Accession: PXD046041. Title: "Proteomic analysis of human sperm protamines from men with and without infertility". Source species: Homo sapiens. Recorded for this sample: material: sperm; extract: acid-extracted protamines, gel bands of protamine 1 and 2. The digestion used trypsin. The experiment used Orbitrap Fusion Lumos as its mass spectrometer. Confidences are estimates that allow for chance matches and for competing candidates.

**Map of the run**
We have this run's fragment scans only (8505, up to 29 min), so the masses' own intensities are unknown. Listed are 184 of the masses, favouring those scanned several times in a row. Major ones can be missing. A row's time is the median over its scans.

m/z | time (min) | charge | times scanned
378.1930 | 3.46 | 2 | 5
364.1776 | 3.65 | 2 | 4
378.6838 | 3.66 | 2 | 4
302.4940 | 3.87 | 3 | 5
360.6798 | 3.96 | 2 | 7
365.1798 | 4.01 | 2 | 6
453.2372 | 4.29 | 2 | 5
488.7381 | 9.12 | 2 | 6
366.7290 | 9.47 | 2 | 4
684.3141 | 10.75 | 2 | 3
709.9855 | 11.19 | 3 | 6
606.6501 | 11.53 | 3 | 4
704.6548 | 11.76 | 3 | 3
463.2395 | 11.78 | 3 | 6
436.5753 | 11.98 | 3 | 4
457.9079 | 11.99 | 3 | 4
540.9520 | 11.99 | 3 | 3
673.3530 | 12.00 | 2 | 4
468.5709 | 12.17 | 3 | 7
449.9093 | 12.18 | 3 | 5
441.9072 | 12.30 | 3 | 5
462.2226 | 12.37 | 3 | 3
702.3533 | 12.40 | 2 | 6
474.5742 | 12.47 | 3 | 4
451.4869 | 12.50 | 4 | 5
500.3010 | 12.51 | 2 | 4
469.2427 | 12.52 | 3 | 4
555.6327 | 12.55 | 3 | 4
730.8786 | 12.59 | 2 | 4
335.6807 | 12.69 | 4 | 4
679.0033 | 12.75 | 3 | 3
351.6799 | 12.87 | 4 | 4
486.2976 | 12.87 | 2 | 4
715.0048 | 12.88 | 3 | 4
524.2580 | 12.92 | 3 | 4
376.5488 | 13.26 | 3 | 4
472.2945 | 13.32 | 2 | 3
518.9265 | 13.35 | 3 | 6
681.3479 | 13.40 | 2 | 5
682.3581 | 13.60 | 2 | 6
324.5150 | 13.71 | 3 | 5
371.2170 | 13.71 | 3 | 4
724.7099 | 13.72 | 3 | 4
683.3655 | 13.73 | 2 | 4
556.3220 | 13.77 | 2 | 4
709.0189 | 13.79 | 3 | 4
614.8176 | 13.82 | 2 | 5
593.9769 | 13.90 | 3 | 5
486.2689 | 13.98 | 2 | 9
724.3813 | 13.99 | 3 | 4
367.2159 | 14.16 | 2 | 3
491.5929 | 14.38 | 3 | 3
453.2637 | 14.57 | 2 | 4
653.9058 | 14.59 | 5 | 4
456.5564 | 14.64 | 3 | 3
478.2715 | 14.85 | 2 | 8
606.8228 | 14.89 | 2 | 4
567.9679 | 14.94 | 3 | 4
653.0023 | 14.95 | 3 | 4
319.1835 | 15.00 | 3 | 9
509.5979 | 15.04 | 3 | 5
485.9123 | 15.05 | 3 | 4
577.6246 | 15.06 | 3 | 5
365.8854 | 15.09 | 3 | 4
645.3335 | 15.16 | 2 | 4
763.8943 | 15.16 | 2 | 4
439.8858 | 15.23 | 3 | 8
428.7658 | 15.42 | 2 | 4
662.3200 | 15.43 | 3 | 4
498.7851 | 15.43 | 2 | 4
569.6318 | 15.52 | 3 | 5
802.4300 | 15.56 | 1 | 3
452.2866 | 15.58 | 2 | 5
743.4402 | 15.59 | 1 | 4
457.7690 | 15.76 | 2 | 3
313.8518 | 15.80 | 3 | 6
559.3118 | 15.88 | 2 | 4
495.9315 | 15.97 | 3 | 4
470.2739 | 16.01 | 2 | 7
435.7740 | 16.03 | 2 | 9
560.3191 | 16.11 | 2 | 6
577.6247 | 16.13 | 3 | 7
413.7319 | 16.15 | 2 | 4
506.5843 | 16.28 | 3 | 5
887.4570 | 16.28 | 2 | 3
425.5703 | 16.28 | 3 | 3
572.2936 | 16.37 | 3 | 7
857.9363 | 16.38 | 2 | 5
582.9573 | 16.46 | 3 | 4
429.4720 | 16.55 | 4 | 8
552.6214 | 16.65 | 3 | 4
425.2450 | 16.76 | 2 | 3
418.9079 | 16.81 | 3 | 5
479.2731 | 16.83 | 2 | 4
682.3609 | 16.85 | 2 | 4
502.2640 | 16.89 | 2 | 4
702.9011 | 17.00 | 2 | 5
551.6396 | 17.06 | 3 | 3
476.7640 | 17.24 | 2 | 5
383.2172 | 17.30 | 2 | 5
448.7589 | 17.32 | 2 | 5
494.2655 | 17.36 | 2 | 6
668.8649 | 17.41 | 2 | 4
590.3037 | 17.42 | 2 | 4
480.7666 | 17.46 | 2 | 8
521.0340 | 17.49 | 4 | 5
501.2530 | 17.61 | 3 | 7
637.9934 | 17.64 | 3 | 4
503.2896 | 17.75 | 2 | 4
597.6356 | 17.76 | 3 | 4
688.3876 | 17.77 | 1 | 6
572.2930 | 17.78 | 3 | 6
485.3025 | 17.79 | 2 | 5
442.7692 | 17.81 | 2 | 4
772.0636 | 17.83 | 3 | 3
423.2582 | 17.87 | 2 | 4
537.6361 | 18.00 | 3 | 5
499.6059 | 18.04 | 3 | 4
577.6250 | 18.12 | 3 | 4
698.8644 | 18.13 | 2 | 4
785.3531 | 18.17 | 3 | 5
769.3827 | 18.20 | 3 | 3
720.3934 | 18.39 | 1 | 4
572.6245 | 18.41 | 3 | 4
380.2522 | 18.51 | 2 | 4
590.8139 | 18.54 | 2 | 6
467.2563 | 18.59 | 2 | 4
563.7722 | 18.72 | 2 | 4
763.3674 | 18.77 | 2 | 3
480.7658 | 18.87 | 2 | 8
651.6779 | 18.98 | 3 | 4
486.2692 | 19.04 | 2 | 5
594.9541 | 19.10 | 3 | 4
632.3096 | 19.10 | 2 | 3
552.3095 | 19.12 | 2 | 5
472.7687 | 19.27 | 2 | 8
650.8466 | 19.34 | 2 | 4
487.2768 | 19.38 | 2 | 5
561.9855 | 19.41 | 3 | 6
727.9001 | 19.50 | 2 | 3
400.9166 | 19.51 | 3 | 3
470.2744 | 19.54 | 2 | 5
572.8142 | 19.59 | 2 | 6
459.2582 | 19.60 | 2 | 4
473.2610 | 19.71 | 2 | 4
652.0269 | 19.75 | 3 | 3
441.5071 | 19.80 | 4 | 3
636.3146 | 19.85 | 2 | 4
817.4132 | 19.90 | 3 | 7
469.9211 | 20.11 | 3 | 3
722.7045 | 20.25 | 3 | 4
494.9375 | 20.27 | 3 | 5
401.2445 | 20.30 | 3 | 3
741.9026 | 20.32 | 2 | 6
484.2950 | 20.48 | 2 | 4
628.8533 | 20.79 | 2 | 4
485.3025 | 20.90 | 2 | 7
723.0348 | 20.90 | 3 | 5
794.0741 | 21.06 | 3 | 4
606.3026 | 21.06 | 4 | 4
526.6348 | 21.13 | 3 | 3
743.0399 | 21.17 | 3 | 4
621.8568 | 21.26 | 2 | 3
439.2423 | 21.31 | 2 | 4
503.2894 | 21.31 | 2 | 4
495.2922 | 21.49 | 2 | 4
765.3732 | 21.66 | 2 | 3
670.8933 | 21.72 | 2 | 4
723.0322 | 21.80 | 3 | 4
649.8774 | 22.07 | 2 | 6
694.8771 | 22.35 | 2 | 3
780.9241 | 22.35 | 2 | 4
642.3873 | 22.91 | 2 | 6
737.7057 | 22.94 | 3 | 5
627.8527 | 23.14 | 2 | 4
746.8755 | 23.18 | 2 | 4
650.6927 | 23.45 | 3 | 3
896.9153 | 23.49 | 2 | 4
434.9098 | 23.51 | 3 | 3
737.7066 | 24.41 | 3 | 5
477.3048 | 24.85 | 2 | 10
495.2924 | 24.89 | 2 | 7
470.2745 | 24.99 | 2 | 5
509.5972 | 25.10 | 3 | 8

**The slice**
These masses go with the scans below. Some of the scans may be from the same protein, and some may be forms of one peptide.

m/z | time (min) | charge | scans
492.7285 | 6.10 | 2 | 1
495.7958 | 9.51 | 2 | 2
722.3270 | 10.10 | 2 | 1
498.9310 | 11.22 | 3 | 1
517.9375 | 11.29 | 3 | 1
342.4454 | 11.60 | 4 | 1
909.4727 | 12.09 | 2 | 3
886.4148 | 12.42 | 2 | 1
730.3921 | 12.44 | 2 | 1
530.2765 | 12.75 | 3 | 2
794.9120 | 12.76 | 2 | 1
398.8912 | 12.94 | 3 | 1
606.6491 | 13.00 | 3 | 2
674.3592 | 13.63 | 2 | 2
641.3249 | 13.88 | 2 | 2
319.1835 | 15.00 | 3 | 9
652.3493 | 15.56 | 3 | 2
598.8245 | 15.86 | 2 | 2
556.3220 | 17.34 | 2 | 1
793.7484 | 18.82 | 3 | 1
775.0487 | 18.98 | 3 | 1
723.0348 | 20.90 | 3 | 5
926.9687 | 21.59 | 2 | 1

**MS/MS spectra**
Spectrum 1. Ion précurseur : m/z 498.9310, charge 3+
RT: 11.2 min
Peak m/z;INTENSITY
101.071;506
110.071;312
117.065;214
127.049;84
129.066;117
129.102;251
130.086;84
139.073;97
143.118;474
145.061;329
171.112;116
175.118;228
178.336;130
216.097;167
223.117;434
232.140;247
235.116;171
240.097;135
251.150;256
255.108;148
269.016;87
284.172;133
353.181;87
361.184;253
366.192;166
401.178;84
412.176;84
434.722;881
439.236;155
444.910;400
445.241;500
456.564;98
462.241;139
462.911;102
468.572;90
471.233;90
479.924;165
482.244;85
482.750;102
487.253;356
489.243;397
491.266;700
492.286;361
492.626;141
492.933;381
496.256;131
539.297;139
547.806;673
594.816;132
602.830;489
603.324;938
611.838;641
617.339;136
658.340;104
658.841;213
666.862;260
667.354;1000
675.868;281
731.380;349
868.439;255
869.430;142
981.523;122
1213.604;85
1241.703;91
Peaks accounted for: 175.118 is y1, 232.140 is y2, 361.184 is y3, 489.243 is y4, 617.339 is y5, 731.380 is y6, 366.192 is y6(2+), 868.439 is y7, 434.722 is y7(2+), 981.523 is y8, 491.266 is y8(2+), 547.806 is y9(2+), 611.838 is y10(2+), 675.868 is y11(2+), 479.924 is y12(3+), 145.061 is b2, 401.178 is b4, 471.233 is y4-H2O, 482.750 is y8-NH3(2+), 539.297 is y9-NH3(2+), 602.830 is y10-H2O(2+), 603.324 is y10-NH3(2+), 666.862 is y11-H2O(2+), 667.354 is y11-NH3(2+), 127.049 is b2-H2O, 255.108 is b3-H2O, 496.256 is b5-H2O, 117.065 is a2, 492.933 is prec-H2O(3+), 216.097 is int(SQ), 251.150 is int(LH), 101.071 is immonium Q, 110.071 is immonium H
First choice: GSQQLLHNKQEGR (firm)
From: Semenogelin-1 (SEMG1, P04279)

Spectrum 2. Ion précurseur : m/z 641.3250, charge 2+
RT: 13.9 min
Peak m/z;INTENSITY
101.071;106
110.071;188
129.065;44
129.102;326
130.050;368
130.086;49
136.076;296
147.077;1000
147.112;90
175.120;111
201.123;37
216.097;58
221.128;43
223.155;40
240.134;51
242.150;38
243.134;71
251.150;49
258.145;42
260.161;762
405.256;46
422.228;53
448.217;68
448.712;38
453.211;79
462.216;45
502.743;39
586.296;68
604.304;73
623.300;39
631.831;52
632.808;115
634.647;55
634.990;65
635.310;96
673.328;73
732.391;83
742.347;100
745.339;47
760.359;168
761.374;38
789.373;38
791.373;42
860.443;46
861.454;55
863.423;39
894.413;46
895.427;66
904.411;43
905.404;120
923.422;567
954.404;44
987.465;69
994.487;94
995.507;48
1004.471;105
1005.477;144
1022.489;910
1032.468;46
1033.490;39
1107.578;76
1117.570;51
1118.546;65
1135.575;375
Peaks accounted for: 147.077 is y1, 260.161 is y2, 586.296 is b6, 673.328 is b7, 760.359 is b8, 923.422 is b9, 462.216 is b9(2+), 1022.489 is b10, 1135.575 is b11, 129.065 is y1-H2O, 130.050 is y1-NH3, 242.150 is y2-H2O, 243.134 is y2-NH3, 894.413 is y8-NH3, 240.134 is b2-NH3, 742.347 is b8-H2O, 905.404 is b9-H2O, 453.211 is b9-H2O(2+), 1004.471 is b10-H2O, 502.743 is b10-H2O(2+), 1117.570 is b11-H2O, 1118.546 is b11-NH3, 895.427 is a9, 1107.578 is a11, 632.808 is prec-NH3(2+), 216.097 is int(SQ), 101.071 is immonium Q, 136.076 is immonium Y
First choice: KQGGSQSSYVLQ (firm)
From: Semenogelin-1 (SEMG1, P04279)

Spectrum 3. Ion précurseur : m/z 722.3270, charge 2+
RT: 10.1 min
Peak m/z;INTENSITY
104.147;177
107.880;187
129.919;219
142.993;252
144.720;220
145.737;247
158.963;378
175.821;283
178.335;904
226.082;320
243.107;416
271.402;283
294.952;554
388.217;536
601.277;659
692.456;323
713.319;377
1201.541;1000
Peaks accounted for: 388.217 is y4, 1201.541 is y12, 601.277 is y12(2+), 243.107 is b2, 226.082 is b2-NH3, 713.319 is prec-H2O(2+)
First choice: QNPSQDQGNSPSGK (tentative)
From: Semenogelin-1 (SEMG1, P04279) (or a close relative), if the peptide is right

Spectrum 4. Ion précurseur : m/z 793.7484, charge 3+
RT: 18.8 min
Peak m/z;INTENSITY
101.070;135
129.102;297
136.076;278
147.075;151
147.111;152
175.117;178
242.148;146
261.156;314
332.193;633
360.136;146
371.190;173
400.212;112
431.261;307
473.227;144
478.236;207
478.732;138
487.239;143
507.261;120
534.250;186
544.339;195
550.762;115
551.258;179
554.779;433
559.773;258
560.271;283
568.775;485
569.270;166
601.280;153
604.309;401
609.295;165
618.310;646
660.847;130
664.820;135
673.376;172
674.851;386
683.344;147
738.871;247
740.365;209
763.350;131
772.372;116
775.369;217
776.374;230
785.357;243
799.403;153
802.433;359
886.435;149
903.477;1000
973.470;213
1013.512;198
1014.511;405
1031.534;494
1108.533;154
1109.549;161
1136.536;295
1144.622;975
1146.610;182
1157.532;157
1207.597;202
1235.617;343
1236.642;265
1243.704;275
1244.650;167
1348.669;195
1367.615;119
Peaks accounted for: 147.111 is y1, 261.156 is y2, 332.193 is y3, 431.261 is y4, 544.339 is y5, 673.376 is y6, 802.433 is y7, 903.477 is y8, 1031.534 is y9, 1144.622 is y10, 1243.704 is y11, 799.403 is b8, 400.212 is b8(2+), 886.435 is b9, 973.470 is b10, 487.239 is b10(2+), 1136.536 is b11, 568.775 is b11(2+), 1235.617 is b12, 618.310 is b12(2+), 674.851 is b13(2+), 738.871 is b14(2+), 129.102 is y1-H2O, 1013.512 is y9-H2O, 1014.511 is y9-NH3, 507.261 is y9-H2O(2+), 478.236 is b10-H2O(2+), 478.732 is b10-NH3(2+), 559.773 is b11-H2O(2+), 560.271 is b11-NH3(2+), 609.295 is b12-H2O(2+), 1108.533 is b21-NH3(2+), 242.148 is int(LQ), 473.227 is int(TEEL), 101.070 is immonium Q, 136.076 is immonium Y
First choice: GRKQGGSQSSYVLQTEELVANK (firm)
From: Semenogelin-1 (SEMG1, P04279)

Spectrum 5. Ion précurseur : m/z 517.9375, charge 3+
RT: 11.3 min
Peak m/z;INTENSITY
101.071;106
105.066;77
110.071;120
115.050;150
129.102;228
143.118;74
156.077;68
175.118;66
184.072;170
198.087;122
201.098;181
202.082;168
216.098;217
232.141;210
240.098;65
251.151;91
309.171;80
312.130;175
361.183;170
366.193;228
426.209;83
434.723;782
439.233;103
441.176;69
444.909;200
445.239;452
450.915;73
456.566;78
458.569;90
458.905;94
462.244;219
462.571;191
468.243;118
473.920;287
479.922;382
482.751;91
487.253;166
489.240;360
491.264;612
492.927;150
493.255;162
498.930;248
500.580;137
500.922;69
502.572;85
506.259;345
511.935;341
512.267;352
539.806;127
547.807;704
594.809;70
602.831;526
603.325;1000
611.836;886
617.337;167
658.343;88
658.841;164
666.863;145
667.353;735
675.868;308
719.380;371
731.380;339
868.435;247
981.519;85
Relative to scan 1, this peptide measures about 57.02 Da heavier. The peaks in common include scan 1's y7, y7(2+), y8, y8(2+), y9(2+), y10(2+), y11(2+) and y12(3+). Shifted by that mass: that scan's b2 to 202.082 (b3 here).
Peaks accounted for: 175.118 is y1, 232.141 is y2, 361.183 is y3, 489.240 is y4, 617.337 is y5, 309.171 is y5(2+), 731.380 is y6, 366.193 is y6(2+), 868.435 is y7, 434.723 is y7(2+), 981.519 is y8, 491.264 is y8(2+), 547.807 is y9(2+), 611.836 is y10(2+), 675.868 is y11(2+), 450.915 is y11(3+), 719.380 is y12(2+), 479.922 is y12(3+), 498.930 is y13(3+), 115.050 is b2, 202.082 is b3, 468.243 is b9(2+), 426.209 is y7-NH3(2+), 482.751 is y8-NH3(2+), 602.831 is y10-H2O(2+), 603.325 is y10-NH3(2+), 666.863 is y11-H2O(2+), 184.072 is b3-H2O, 312.130 is b4-H2O, 441.176 is b5-NH3, 511.935 is prec-H2O(3+), 512.267 is prec-NH3(3+), 198.087 is int(SQ-H2O), 216.098 is int(SQ), 251.151 is int(LH), 101.071 is immonium Q, 110.071 is immonium H
First choice: GGSQQLLHNKQEGR (firm)
From: Semenogelin-1 (SEMG1, P04279)

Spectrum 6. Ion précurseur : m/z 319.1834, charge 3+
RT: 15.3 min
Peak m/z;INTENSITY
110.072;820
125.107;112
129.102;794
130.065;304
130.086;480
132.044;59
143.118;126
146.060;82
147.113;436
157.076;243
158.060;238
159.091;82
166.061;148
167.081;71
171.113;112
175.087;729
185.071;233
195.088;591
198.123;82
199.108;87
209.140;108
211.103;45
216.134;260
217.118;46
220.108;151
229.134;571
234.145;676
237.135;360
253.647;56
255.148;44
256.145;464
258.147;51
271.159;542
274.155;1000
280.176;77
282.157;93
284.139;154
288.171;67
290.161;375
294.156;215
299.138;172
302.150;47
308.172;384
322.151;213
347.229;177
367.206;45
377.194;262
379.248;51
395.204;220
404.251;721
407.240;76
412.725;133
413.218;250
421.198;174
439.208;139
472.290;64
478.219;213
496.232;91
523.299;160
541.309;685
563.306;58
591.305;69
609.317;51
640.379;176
Peaks accounted for: 147.113 is y1, 234.145 is y2, 347.229 is y3, 404.251 is y4, 541.309 is y5, 271.159 is y5(2+), 640.379 is y6, 609.317 is b5, 129.102 is y1-H2O, 130.086 is y1-NH3, 216.134 is y2-H2O, 217.118 is y2-NH3, 523.299 is y5-H2O, 412.725 is y7-H2O(2+), 413.218 is y7-NH3(2+), 591.305 is b5-H2O, 288.171 is a2, 258.147 is int(GLS), 294.156 is int(VHG), 308.172 is int(HGL), 395.204 is int(HGLS), 407.240 is int(VHGL), 439.208 is int(W(ox)VH), 496.232 is int(W(ox)VHG), 110.072 is immonium H, 159.091 is immonium W
First choice: LW(ox)VHGLSK (fair)
From: Semenogelin-1 (SEMG1, P04279) (or a close relative), if the peptide is right

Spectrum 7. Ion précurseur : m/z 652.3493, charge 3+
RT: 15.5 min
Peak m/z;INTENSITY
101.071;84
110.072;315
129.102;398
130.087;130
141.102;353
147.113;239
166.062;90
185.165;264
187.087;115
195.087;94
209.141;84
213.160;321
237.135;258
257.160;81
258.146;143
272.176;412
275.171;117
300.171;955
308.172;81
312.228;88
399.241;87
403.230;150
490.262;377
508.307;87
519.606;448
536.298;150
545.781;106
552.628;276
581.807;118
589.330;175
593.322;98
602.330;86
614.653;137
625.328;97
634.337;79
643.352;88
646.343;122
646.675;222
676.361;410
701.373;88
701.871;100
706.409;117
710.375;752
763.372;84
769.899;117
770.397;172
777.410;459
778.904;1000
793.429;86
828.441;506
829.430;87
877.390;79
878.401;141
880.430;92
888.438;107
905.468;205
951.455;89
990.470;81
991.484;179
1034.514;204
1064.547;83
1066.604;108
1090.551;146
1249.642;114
Peaks accounted for: 147.113 is y1, 275.171 is y2, 403.230 is y4, 490.262 is y5, 589.330 is y6, 676.361 is y7, 777.410 is y8, 905.468 is y9, 1034.514 is y10, 581.807 is y11(2+), 1249.642 is y12, 625.328 is y12(2+), 710.375 is y14(2+), 778.904 is y15(2+), 519.606 is y15(3+), 828.441 is y16(2+), 552.628 is y16(3+), 614.653 is y17(3+), 300.171 is b2, 399.241 is b3, 536.298 is b4, 593.322 is b5, 706.409 is b6, 793.429 is b7, 129.102 is y1-H2O, 130.087 is y1-NH3, 257.160 is y2-H2O, 258.146 is y2-NH3, 888.438 is y9-NH3, 701.373 is y14-H2O(2+), 769.899 is y15-H2O(2+), 770.397 is y15-NH3(2+), 272.176 is a2, 508.307 is a4, 646.343 is prec-H2O(3+), 646.675 is prec-NH3(3+), 195.087 is int(HG), 209.141 is int(VH-CO), 237.135 is int(VH), 308.172 is int(HGL), 101.071 is immonium Q, 110.072 is immonium H, 701.871 is y14-H2O(2+) iso1
First choice: LWVHGLSKEQTSVSGAQK (firm)
From: Semenogelin-1 (SEMG1, P04279)

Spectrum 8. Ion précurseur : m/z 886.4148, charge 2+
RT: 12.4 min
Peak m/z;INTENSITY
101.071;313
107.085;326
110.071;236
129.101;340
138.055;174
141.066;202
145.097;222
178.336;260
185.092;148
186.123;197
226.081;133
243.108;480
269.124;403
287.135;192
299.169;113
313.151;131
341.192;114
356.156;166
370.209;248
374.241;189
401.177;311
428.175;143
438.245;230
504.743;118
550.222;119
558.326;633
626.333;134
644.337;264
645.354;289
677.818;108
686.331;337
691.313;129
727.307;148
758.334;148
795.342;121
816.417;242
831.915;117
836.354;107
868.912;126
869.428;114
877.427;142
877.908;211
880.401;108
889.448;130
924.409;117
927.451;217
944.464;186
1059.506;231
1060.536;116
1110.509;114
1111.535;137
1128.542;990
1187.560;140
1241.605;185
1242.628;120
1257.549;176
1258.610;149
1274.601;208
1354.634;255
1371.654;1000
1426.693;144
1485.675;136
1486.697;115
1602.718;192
Peaks accounted for: 374.241 is y4, 558.326 is y6, 645.354 is y7, 816.417 is y9, 944.464 is y10, 1059.506 is y11, 1187.560 is y12, 1274.601 is y13, 1371.654 is y14, 686.331 is y14(2+), 1485.675 is y15, 287.135 is b3, 401.177 is b4, 927.451 is y10-NH3, 1257.549 is y13-NH3, 1354.634 is y14-NH3, 677.818 is y14-NH3(2+), 141.066 is b2-H2O, 269.124 is b3-H2O, 877.908 is prec-NH3(2+), 185.092 is int(PS), 186.123 is int(GK), 243.108 is int(QN), 313.151 is int(PSQ), 356.156 is int(GNSP), 370.209 is int(PSGK), 428.175 is int(PSQD), 101.071 is immonium Q
First choice: GTQNPSQDQGNSPSGKGI (tentative) / GTQNPSQDQGNSPSGKGL (tentative)
From: Semenogelin-1 (SEMG1, P04279) (or a close relative)

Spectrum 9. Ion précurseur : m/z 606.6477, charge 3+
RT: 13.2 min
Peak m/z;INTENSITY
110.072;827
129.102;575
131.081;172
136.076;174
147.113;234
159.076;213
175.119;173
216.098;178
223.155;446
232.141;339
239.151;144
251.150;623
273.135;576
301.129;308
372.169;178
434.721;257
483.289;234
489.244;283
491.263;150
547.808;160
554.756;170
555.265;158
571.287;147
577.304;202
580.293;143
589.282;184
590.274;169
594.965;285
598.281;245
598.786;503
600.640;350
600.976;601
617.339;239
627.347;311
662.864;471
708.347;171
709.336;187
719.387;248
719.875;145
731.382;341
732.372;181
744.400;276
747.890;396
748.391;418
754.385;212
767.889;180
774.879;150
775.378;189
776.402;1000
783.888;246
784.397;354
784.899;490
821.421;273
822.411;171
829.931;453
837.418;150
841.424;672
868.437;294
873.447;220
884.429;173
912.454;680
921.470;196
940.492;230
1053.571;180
Peaks accounted for: 175.119 is y1, 232.141 is y2, 489.244 is y4, 617.339 is y5, 731.382 is y6, 868.437 is y7, 434.721 is y7(2+), 491.263 is y8(2+), 547.808 is y9(2+), 719.387 is y12(2+), 747.890 is y13(2+), 776.402 is y14(2+), 837.418 is b8, 822.411 is b15(2+), 767.889 is y14-NH3(2+), 784.899 is b14-H2O(2+), 239.151 is a2, 600.640 is prec-H2O(3+), 600.976 is prec-NH3(3+), 483.289 is int(QQLL), 110.072 is immonium H, 748.391 is y13(2+) iso1
First choice: H(ox)LGGSQQLLHNKQEGR (speculative)
From: Semenogelin-1 (SEMG1, P04279), if the peptide is right

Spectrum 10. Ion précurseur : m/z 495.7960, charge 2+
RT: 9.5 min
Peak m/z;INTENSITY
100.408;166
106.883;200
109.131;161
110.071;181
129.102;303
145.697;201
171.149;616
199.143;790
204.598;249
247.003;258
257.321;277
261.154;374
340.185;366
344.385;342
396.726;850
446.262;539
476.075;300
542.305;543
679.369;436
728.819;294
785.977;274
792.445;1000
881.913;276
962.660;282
Peaks accounted for: 261.154 is y3, 542.305 is y5, 679.369 is y6, 340.185 is y6(2+), 792.445 is y7, 396.726 is y7(2+), 446.262 is y8(2+), 199.143 is b2, 129.102 is y1-H2O, 171.149 is a2, 110.071 is immonium H
First choice: VVIHH(ox)KGGK (fair)
From: Semenogelin-1 (SEMG1, P04279), if the peptide is right

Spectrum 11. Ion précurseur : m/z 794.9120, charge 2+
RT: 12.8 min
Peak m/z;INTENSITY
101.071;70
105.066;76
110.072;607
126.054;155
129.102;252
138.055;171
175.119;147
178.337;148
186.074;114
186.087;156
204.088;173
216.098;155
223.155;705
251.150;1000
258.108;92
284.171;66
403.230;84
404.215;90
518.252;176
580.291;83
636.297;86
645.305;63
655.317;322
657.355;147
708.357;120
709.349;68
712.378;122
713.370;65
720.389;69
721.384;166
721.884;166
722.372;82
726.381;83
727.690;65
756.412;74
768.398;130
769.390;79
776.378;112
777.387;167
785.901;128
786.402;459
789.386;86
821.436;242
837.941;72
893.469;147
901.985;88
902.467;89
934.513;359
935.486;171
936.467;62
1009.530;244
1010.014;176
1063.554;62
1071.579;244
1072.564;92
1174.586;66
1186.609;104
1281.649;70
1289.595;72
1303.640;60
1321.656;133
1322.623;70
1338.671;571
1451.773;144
Peaks accounted for: 404.215 is y3, 518.252 is y4, 655.317 is y5, 768.398 is y6, 1009.530 is y8, 1281.649 is y11, 1338.671 is y12, 1451.773 is y13, 726.381 is y13(2+), 251.150 is b2, 580.291 is b6, 821.436 is b8, 934.513 is b9, 1071.579 is b10, 657.355 is b12(2+), 721.384 is b13(2+), 258.108 is y2-H2O, 1321.656 is y12-NH3, 712.378 is b13-H2O(2+), 223.155 is a2, 785.901 is prec-H2O(2+), 786.402 is prec-NH3(2+), 216.098 is int(SQ), 101.071 is immonium Q, 110.072 is immonium H, 721.884 is b13(2+) iso1
First choice: HLGGSQQLLHNKQE (firm)
From: Semenogelin-1 (SEMG1, P04279)

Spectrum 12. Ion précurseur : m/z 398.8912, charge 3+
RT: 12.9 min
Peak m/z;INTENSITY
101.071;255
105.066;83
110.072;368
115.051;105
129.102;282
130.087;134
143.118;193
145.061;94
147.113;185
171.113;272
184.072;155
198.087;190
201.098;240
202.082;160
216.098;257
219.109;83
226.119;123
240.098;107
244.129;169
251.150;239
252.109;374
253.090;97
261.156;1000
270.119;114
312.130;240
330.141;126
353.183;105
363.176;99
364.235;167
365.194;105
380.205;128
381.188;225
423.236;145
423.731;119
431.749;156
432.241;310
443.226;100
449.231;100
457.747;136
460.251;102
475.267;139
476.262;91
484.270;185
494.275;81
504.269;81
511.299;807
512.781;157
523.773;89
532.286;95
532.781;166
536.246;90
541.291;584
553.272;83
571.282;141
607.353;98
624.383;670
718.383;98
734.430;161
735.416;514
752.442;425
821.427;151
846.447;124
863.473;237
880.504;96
Peaks accounted for: 147.113 is y1, 261.156 is y2, 511.299 is y4, 624.383 is y5, 752.442 is y6, 880.504 is y7, 484.270 is y8(2+), 512.781 is y9(2+), 541.291 is y10(2+), 171.113 is b2, 443.226 is b5, 571.282 is b6, 129.102 is y1-H2O, 130.087 is y1-NH3, 244.129 is y2-NH3, 380.205 is y3-H2O, 381.188 is y3-NH3, 494.275 is y4-NH3, 607.353 is y5-NH3, 735.416 is y6-NH3, 863.473 is y7-NH3, 432.241 is y7-NH3(2+), 475.267 is y8-H2O(2+), 504.269 is y9-NH3(2+), 532.286 is y10-H2O(2+), 532.781 is y10-NH3(2+), 553.272 is b6-H2O, 143.118 is a2, 115.051 is int(GG), 145.061 is int(GS), 184.072 is int(GGS-H2O), 198.087 is int(SQ-H2O), 202.082 is int(GGS), 216.098 is int(SQ), 251.150 is int(LH), 252.109 is int(HN), 330.141 is int(GGSQ), 364.235 is int(LLH), 365.194 is int(LHN), 101.071 is immonium Q, 110.072 is immonium H
First choice: LGGSQQLLHNK (firm)
From: Semenogelin-1 (SEMG1, P04279)

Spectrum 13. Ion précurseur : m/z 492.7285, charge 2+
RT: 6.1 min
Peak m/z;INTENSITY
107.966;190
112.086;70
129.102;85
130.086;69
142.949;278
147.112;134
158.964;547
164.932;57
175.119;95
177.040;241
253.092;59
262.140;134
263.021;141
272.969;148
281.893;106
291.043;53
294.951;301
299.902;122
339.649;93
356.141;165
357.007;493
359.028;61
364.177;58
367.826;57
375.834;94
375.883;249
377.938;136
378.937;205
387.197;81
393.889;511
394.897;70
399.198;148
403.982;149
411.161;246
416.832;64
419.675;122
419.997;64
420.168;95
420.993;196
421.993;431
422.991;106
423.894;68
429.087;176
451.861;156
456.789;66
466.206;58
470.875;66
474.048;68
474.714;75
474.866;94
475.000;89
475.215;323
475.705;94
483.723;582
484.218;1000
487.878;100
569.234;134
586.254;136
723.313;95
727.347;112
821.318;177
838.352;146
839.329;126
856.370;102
Peaks accounted for: 147.112 is y1, 262.140 is y2, 399.198 is y3, 727.347 is y6, 364.177 is y6(2+), 586.254 is b5, 723.313 is b6, 838.352 is b7, 419.675 is b7(2+), 129.102 is y1-H2O, 130.086 is y1-NH3, 569.234 is b5-NH3, 821.318 is b7-NH3, 411.161 is b7-NH3(2+), 483.723 is prec-H2O(2+), 484.218 is prec-NH3(2+), 112.086 is immonium R-NH3
First choice: QEGRDHDK (good)
From: Semenogelin-1 (SEMG1, P04279) (or a close relative)

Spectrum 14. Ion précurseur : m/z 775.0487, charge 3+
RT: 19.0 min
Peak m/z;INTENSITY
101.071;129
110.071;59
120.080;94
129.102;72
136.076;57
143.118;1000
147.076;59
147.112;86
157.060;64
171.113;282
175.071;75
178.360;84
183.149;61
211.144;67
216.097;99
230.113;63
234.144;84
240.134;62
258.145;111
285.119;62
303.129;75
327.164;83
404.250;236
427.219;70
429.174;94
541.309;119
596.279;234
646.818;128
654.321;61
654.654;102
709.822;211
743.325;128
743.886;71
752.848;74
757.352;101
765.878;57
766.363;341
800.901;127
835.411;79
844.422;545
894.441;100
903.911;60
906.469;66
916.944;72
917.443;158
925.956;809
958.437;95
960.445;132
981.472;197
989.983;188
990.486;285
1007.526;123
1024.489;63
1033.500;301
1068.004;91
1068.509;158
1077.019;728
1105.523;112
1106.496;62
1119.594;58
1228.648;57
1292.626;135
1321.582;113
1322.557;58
Peaks accounted for: 147.112 is y1, 234.144 is y2, 404.250 is y4, 541.309 is y5, 743.886 is y12(2+), 800.901 is y13(2+), 844.422 is y14(2+), 925.956 is y15(2+), 989.983 is y16(2+), 1033.500 is y17(2+), 1077.019 is y18(2+), 171.113 is b2, 258.145 is b3, 960.445 is b16(2+), 129.102 is y1-H2O, 835.411 is y14-H2O(2+), 916.944 is y15-H2O(2+), 917.443 is y15-NH3(2+), 981.472 is y16-NH3(2+), 1024.489 is y17-H2O(2+), 1068.004 is y18-H2O(2+), 1068.509 is y18-NH3(2+), 240.134 is b3-H2O, 327.164 is b4-H2O, 143.118 is a2, 147.076 is int(SS-CO), 157.060 is int(SS-H2O), 175.071 is int(SS), 216.097 is int(SQ), 285.119 is int(SSQ-H2O), 303.129 is int(SSQ), 101.071 is immonium Q, 110.071 is immonium H, 136.076 is immonium Y, 990.486 is y16(2+) iso1
First choice: GISSQYSNTEERLW(diox)VHGLSK (fair)
From: Semenogelin-1 (SEMG1, P04279), if the peptide is right

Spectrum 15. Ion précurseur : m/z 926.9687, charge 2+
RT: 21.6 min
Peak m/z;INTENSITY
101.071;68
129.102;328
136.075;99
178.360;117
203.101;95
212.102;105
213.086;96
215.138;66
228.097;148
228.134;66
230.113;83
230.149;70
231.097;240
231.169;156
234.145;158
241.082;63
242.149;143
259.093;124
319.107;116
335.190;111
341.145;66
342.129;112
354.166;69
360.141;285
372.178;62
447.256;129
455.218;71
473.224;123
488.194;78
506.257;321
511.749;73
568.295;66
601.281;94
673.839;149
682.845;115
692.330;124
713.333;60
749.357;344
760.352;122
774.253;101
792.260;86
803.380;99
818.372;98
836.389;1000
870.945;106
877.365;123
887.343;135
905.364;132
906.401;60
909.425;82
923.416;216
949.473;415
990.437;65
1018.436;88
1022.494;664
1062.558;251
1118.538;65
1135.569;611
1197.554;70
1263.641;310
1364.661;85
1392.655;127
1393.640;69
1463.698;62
Against scan 2, the neutral mass is about 571.29 Da heavier. The peaks in common include that scan's b8, b9, b10 and b11.
Peaks accounted for: 231.169 is y2, 760.352 is b8, 923.416 is b9, 1022.494 is b10, 511.749 is b10(2+), 1135.569 is b11, 568.295 is b11(2+), 1263.641 is b12, 1364.661 is b13, 682.845 is b13(2+), 906.401 is b9-NH3, 1118.538 is b11-NH3, 673.839 is b13-H2O(2+), 803.380 is b15-NH3(2+), 342.129 is int(TEE-H2O), 354.166 is int(EEL-H2O), 360.141 is int(TEE), 372.178 is int(EEL), 473.224 is int(TEEL), 488.194 is int(QTEE), 101.071 is immonium Q, 136.075 is immonium Y
First choice: KQGGSQSSYVLQTEELV (good)
From: Semenogelin-1 (SEMG1, P04279)

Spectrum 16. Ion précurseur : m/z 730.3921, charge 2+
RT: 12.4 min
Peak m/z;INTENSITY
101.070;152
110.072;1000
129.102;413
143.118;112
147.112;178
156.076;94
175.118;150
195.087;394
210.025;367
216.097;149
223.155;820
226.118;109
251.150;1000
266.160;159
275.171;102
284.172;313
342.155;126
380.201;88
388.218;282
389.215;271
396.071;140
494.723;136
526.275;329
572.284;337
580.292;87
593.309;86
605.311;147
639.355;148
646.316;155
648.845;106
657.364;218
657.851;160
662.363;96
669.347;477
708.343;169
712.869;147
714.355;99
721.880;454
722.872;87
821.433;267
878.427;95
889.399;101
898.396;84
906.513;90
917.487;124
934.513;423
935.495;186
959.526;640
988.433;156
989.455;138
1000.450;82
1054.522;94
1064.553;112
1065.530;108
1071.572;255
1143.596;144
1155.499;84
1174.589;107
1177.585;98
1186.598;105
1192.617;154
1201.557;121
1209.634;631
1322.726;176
Against scan 11, this peptide measures about 129.04 Da lighter. Shared peaks include that scan's b2, b6, b8, b9, b10 and b12(2+). Moved by the same mass: scan 11's y3 to 275.171 (y2 here), y4 to 389.215 (y3 here), y5 to 526.275 (y4 here), y6 to 639.355 (y5 here), y12 to 1209.634 (y11 here).
Peaks accounted for: 275.171 is y2, 389.215 is y3, 526.275 is y4, 639.355 is y5, 1209.634 is y11, 605.311 is y11(2+), 1322.726 is y12, 251.150 is b2, 580.292 is b6, 708.343 is b7, 821.433 is b8, 934.513 is b9, 1071.572 is b10, 593.309 is b11(2+), 657.364 is b12(2+), 1192.617 is y11-NH3, 917.487 is b9-NH3, 648.845 is b12-NH3(2+), 223.155 is a2, 906.513 is a9, 721.880 is prec-NH3(2+), 216.097 is int(SQ), 101.070 is immonium Q, 110.072 is immonium H
First choice: HLGGSQQLLHNKQ (firm)
From: Semenogelin-1 (SEMG1, P04279)

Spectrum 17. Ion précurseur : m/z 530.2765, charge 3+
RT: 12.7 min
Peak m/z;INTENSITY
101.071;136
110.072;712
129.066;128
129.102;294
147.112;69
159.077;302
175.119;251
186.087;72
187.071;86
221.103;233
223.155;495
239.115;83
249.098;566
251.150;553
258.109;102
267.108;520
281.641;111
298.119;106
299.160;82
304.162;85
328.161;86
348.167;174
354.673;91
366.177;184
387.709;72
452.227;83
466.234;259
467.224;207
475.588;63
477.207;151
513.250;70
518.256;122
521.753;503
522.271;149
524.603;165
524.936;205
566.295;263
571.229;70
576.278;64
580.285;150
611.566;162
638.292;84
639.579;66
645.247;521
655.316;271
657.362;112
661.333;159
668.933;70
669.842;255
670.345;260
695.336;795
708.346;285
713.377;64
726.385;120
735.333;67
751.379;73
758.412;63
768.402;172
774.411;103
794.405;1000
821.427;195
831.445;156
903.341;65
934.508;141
The same neutral mass as scan 11, in a different charge state and at about the same time. The peaks in common include scan 11's b6, b8, b9, b12(2+), y4, y5, y6 and y13(2+).
Peaks accounted for: 518.256 is y4, 655.316 is y5, 328.161 is y5(2+), 768.402 is y6, 669.842 is y12(2+), 726.385 is y13(2+), 251.150 is b2, 452.227 is b5, 580.285 is b6, 708.346 is b7, 354.673 is b7(2+), 821.427 is b8, 934.508 is b9, 657.362 is b12(2+), 258.109 is y2-H2O, 638.292 is y5-NH3, 751.379 is y6-NH3, 661.333 is y12-NH3(2+), 281.641 is b6-H2O(2+), 223.155 is a2, 524.603 is prec-NH3(3+), 101.071 is immonium Q, 110.072 is immonium H, 524.936 is prec-NH3(3+) iso1, 670.345 is y12(2+) iso1
First choice: HLGGSQQLLHNKQE (firm)
From: Semenogelin-1 (SEMG1, P04279)

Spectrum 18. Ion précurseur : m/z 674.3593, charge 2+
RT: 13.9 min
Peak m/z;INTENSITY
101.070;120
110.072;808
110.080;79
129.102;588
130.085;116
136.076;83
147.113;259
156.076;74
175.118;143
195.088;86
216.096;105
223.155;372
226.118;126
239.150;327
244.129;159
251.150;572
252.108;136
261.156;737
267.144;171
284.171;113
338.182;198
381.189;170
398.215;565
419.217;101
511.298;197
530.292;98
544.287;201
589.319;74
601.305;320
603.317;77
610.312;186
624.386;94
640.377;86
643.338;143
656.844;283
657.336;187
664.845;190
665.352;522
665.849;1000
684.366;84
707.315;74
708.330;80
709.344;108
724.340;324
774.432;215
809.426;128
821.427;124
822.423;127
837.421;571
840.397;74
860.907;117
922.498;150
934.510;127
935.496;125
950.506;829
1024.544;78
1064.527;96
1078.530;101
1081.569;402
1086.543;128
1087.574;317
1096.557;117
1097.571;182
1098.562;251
Against scan 12, this peptide measures about 153.05 Da heavier. Shared peaks include that scan's y1, y2, y4 and y5. Shifted by that mass: that scan's b6 to 724.340 (b7 here).
Peaks accounted for: 147.113 is y1, 261.156 is y2, 398.215 is y3, 511.298 is y4, 624.386 is y5, 1024.544 is y9, 1081.569 is y10, 267.144 is b2, 381.189 is b4, 724.340 is b7, 837.421 is b8, 419.217 is b8(2+), 950.506 is b9, 1087.574 is b10, 544.287 is b10(2+), 601.305 is b11(2+), 129.102 is y1-H2O, 130.085 is y1-NH3, 244.129 is y2-NH3, 589.319 is y11-NH3(2+), 707.315 is b7-NH3, 239.150 is a2, 809.426 is a8, 665.352 is prec-H2O(2+), 665.849 is prec-NH3(2+), 216.096 is int(SQ), 223.155 is int(LH-CO), 251.150 is int(LH), 252.108 is int(HN), 101.070 is immonium Q, 110.072 is immonium H
First choice: H(ox)LGGSQQLLHNK (tentative)
From: Semenogelin-1 (SEMG1, P04279), if the peptide is right

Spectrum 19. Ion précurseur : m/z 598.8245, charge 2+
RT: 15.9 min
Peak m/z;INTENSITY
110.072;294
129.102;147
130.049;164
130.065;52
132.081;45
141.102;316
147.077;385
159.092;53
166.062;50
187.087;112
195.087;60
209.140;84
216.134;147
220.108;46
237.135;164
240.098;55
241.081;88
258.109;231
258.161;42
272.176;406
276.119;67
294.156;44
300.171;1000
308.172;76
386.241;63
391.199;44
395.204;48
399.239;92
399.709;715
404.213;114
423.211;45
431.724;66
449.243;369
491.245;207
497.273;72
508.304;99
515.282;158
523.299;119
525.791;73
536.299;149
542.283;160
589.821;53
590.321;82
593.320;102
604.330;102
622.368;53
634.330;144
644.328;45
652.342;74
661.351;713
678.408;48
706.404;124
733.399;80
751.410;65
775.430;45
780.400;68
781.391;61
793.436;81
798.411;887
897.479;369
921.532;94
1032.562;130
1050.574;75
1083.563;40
Relative to scan 7, the neutral mass is about 758.39 Da lighter. Shared peaks include scan 7's b2, b3, b4, b5, b6 and b7. Moved by the same mass, divided by the ion's charge: scan 7's y9 to 147.077 (y1 here), y10 to 276.119 (y2 here), y12 to 491.245 (y4 here), y15(2+) to 399.709 (y7(2+) here), y16(2+) to 449.243 (y8(2+) here).
Peaks accounted for: 147.077 is y1, 276.119 is y2, 404.213 is y3, 491.245 is y4, 604.330 is y5, 661.351 is y6, 798.411 is y7, 399.709 is y7(2+), 897.479 is y8, 449.243 is y8(2+), 1083.563 is y9, 542.283 is y9(2+), 300.171 is b2, 399.239 is b3, 536.299 is b4, 593.320 is b5, 706.404 is b6, 793.436 is b7, 921.532 is b8, 1050.574 is b9, 525.791 is b9(2+), 130.049 is y1-NH3, 258.109 is y2-H2O, 294.156 is y5-NH3(2+), 644.328 is y6-NH3, 780.400 is y7-H2O, 781.391 is y7-NH3, 391.199 is y7-NH3(2+), 775.430 is b7-H2O, 1032.562 is b9-H2O, 272.176 is a2, 508.304 is a4, 678.408 is a6, 589.821 is prec-H2O(2+), 195.087 is int(HG), 209.140 is int(VH-CO), 216.134 is int(SK), 237.135 is int(VH), 308.172 is int(HGL), 386.241 is int(GLSK), 395.204 is int(HGLS), 423.211 is int(WVH), 110.072 is immonium H, 159.092 is immonium W
First choice: LWVHGLSKEQ (firm)
From: Semenogelin-1 (SEMG1, P04279) (or a close relative)

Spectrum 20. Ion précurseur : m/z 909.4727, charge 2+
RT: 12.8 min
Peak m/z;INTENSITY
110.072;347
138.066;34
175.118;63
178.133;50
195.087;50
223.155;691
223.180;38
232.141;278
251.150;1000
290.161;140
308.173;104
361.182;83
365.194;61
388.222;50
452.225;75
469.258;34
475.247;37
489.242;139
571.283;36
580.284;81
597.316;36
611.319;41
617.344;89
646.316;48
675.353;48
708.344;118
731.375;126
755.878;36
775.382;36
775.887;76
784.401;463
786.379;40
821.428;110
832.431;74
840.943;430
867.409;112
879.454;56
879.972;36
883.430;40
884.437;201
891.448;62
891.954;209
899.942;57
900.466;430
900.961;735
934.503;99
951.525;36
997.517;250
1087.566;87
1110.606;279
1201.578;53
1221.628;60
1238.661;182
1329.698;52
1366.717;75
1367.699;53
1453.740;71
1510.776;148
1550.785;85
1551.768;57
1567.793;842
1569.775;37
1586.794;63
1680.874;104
Compared with scan 11, the neutral mass is about 229.12 Da heavier. Recurring here: that scan's b2, b6, b8 and b9. Shifted by that mass: that scan's y5 to 884.437 (y7 here), y6 to 997.517 (y8 here), y8 to 1238.661 (y10 here), y11 to 1510.776 (y13 here), y12 to 1567.793 (y14 here).
Peaks accounted for: 175.118 is y1, 232.141 is y2, 361.182 is y3, 489.242 is y4, 617.344 is y5, 731.375 is y6, 884.437 is y7, 997.517 is y8, 1110.606 is y9, 1238.661 is y10, 1366.717 is y11, 1453.740 is y12, 1510.776 is y13, 755.878 is y13(2+), 1567.793 is y14, 784.401 is y14(2+), 1680.874 is y15, 840.943 is y15(2+), 251.150 is b2, 308.173 is b3, 365.194 is b4, 452.225 is b5, 580.284 is b6, 708.344 is b7, 821.428 is b8, 934.503 is b9, 1087.566 is b10, 1329.698 is b12, 1586.794 is b14, 867.409 is y7-NH3, 1221.628 is y10-NH3, 611.319 is y10-NH3(2+), 675.353 is y11-NH3(2+), 1550.785 is y14-NH3, 775.887 is y14-NH3(2+), 832.431 is y15-NH3(2+), 290.161 is b3-H2O, 1569.775 is b14-NH3, 223.155 is a2, 900.466 is prec-H2O(2+), 900.961 is prec-NH3(2+), 110.072 is immonium H
First choice: HLGGSQQLLH(ox)NKQEGR (good)
From: Semenogelin-1 (SEMG1, P04279)

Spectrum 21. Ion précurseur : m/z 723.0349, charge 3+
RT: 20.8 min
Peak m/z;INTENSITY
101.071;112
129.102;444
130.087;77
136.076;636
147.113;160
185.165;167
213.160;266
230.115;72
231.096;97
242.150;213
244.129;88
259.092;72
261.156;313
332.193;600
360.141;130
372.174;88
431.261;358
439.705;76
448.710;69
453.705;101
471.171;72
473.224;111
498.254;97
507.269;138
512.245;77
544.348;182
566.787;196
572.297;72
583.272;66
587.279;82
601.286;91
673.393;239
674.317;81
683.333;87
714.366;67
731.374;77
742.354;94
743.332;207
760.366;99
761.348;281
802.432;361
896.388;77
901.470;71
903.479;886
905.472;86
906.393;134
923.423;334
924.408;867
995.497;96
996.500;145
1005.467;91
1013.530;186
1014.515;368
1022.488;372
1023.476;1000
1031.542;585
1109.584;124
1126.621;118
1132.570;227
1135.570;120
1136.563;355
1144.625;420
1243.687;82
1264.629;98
Compared with scan 4, this peptide measures about 212.14 Da lighter. The peaks in common include that scan's y3, y4, y5, y7, y8, y9, y10 and y11. Moved by the same mass, divided by the ion's charge: scan 4's b11 to 924.408 (b9 here), b12 to 1023.476 (b10 here), b12(2+) to 512.245 (b10(2+) here).
Peaks accounted for: 147.113 is y1, 261.156 is y2, 332.193 is y3, 431.261 is y4, 544.348 is y5, 673.393 is y6, 802.432 is y7, 903.479 is y8, 1031.542 is y9, 1144.625 is y10, 1243.687 is y11, 230.115 is b5(2+), 587.279 is b6, 674.317 is b7, 761.348 is b8, 924.408 is b9, 1023.476 is b10, 512.245 is b10(2+), 1136.563 is b11, 1264.629 is b12, 683.333 is b13(2+), 129.102 is y1-H2O, 130.087 is y1-NH3, 244.129 is y2-NH3, 1013.530 is y9-H2O, 1014.515 is y9-NH3, 507.269 is y9-H2O(2+), 1126.621 is y10-H2O, 743.332 is b8-H2O, 372.174 is b8-H2O(2+), 906.393 is b9-H2O, 453.705 is b9-H2O(2+), 1005.467 is b10-H2O, 185.165 is int(VL-CO), 213.160 is int(VL), 231.096 is int(TE), 242.150 is int(LQ), 259.092 is int(EE), 360.141 is int(TEE), 473.224 is int(TEEL), 101.071 is immonium Q, 136.076 is immonium Y
First choice: KQ(deam)GGSQSSYVLQTEELVANK (tentative) / KQGGSQ(deam)SSYVLQTEELVANK (tentative)
From: Semenogelin-1 (SEMG1, P04279)

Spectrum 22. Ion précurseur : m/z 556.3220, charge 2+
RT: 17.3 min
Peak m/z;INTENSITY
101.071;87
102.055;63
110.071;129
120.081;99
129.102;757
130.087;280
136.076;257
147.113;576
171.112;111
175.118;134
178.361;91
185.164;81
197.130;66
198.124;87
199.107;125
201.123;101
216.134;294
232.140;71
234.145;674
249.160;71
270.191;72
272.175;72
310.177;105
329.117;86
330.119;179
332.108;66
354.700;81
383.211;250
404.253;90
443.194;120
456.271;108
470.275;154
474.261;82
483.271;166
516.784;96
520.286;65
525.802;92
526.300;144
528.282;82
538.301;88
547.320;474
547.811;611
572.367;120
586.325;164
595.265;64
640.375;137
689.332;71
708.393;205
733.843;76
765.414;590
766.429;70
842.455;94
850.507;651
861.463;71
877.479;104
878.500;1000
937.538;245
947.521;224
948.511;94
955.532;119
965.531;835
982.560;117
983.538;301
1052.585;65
Peaks accounted for: 147.113 is y1, 234.145 is y2, 404.253 is y4, 640.375 is y6, 842.455 is y7, 955.532 is y8, 270.191 is b2, 708.393 is b5, 354.700 is b5(2+), 765.414 is b6, 383.211 is b6(2+), 878.500 is b7, 965.531 is b8, 483.271 is b8(2+), 129.102 is y1-H2O, 130.087 is y1-NH3, 216.134 is y2-H2O, 861.463 is b7-NH3, 947.521 is b8-H2O, 948.511 is b8-NH3, 474.261 is b8-H2O(2+), 850.507 is a7, 937.538 is a8, 547.320 is prec-H2O(2+), 547.811 is prec-NH3(2+), 171.112 is int(GL), 201.123 is int(LS), 110.071 is immonium H
First choice: RLW(ox)VHGLSK (tentative) / RLWVH(ox)GLSK (speculative)
From: Semenogelin-1 (SEMG1, P04279) (or a close relative), if the peptide is right

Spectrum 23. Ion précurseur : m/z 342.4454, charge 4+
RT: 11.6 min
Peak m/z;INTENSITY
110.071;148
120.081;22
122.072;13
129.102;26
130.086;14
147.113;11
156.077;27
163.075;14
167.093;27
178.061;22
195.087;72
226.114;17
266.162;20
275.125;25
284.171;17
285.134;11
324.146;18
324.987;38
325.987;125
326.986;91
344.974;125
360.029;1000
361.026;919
Peaks accounted for: 147.113 is y1, 284.171 is y2, 195.087 is b2, 129.102 is y1-H2O, 130.086 is y1-NH3, 266.162 is y2-H2O, 324.146 is b3-H2O, 167.093 is a2, 110.071 is immonium H, 120.081 is immonium F
First choice: GHFHRVVIHHK (good)
From: Semenogelin-1 (SEMG1, P04279)

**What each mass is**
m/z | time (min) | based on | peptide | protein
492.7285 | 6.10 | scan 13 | QEGRDHDK | SEMG1 (or a close relative)
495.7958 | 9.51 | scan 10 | VVIHH(ox)KGGK (uncertain) | SEMG1, if the peptide is right
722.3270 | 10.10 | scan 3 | QNPSQDQGNSPSGK (uncertain) | SEMG1 (or a close relative), if the peptide is right
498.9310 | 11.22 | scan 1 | GSQQLLHNKQEGR | SEMG1
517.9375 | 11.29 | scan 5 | GGSQQLLHNKQEGR | SEMG1
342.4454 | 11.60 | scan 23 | GHFHRVVIHHK | SEMG1
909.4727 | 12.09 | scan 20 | HLGGSQQLLH(ox)NKQEGR | SEMG1
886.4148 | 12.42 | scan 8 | GTQNPSQDQGNSPSGKGI (I or L uncertain) | SEMG1 (or a close relative)
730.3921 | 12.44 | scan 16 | HLGGSQQLLHNKQ | SEMG1
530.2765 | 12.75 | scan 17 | HLGGSQQLLHNKQE | SEMG1
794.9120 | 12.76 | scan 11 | HLGGSQQLLHNKQE | SEMG1
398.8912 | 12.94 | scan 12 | LGGSQQLLHNK | SEMG1
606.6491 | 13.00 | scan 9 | H(ox)LGGSQQLLHNKQEGR (only a guess) | SEMG1, if the peptide is right
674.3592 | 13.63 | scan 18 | H(ox)LGGSQQLLHNK (uncertain) | SEMG1, if the peptide is right
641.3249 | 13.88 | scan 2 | KQGGSQSSYVLQ | SEMG1
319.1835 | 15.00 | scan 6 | LW(ox)VHGLSK (uncertain) | SEMG1 (or a close relative), if the peptide is right
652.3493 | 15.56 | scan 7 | LWVHGLSKEQTSVSGAQK | SEMG1
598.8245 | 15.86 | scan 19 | LWVHGLSKEQ | SEMG1 (or a close relative)
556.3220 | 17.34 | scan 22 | RLW(ox)VHGLSK (only a guess) | SEMG1 (or a close relative), if the peptide is right
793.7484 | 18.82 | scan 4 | GRKQGGSQSSYVLQTEELVANK | SEMG1
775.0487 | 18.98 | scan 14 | GISSQYSNTEERLW(diox)VHGLSK (uncertain) | SEMG1, if the peptide is right
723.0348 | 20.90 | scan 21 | KQ(deam)GGSQSSYVLQTEELVANK (site uncertain) | SEMG1
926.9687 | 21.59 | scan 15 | KQGGSQSSYVLQTEELV | SEMG1

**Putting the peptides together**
- Scans 1, 2, 4, 5, 7, 8, 11, 12, 13, 15, 16, 17, 19, 20, 21 and 23: 15 peptides of Semenogelin-1 (SEMG1, P04279). These scans cover residues 99-118, 121-131, 138-155 and 166-205 of its 462 residues. 3 of the peptides could also come from a close relative. Scans 3, 6, 9, 10, 14, 18 and 22 may belong here too.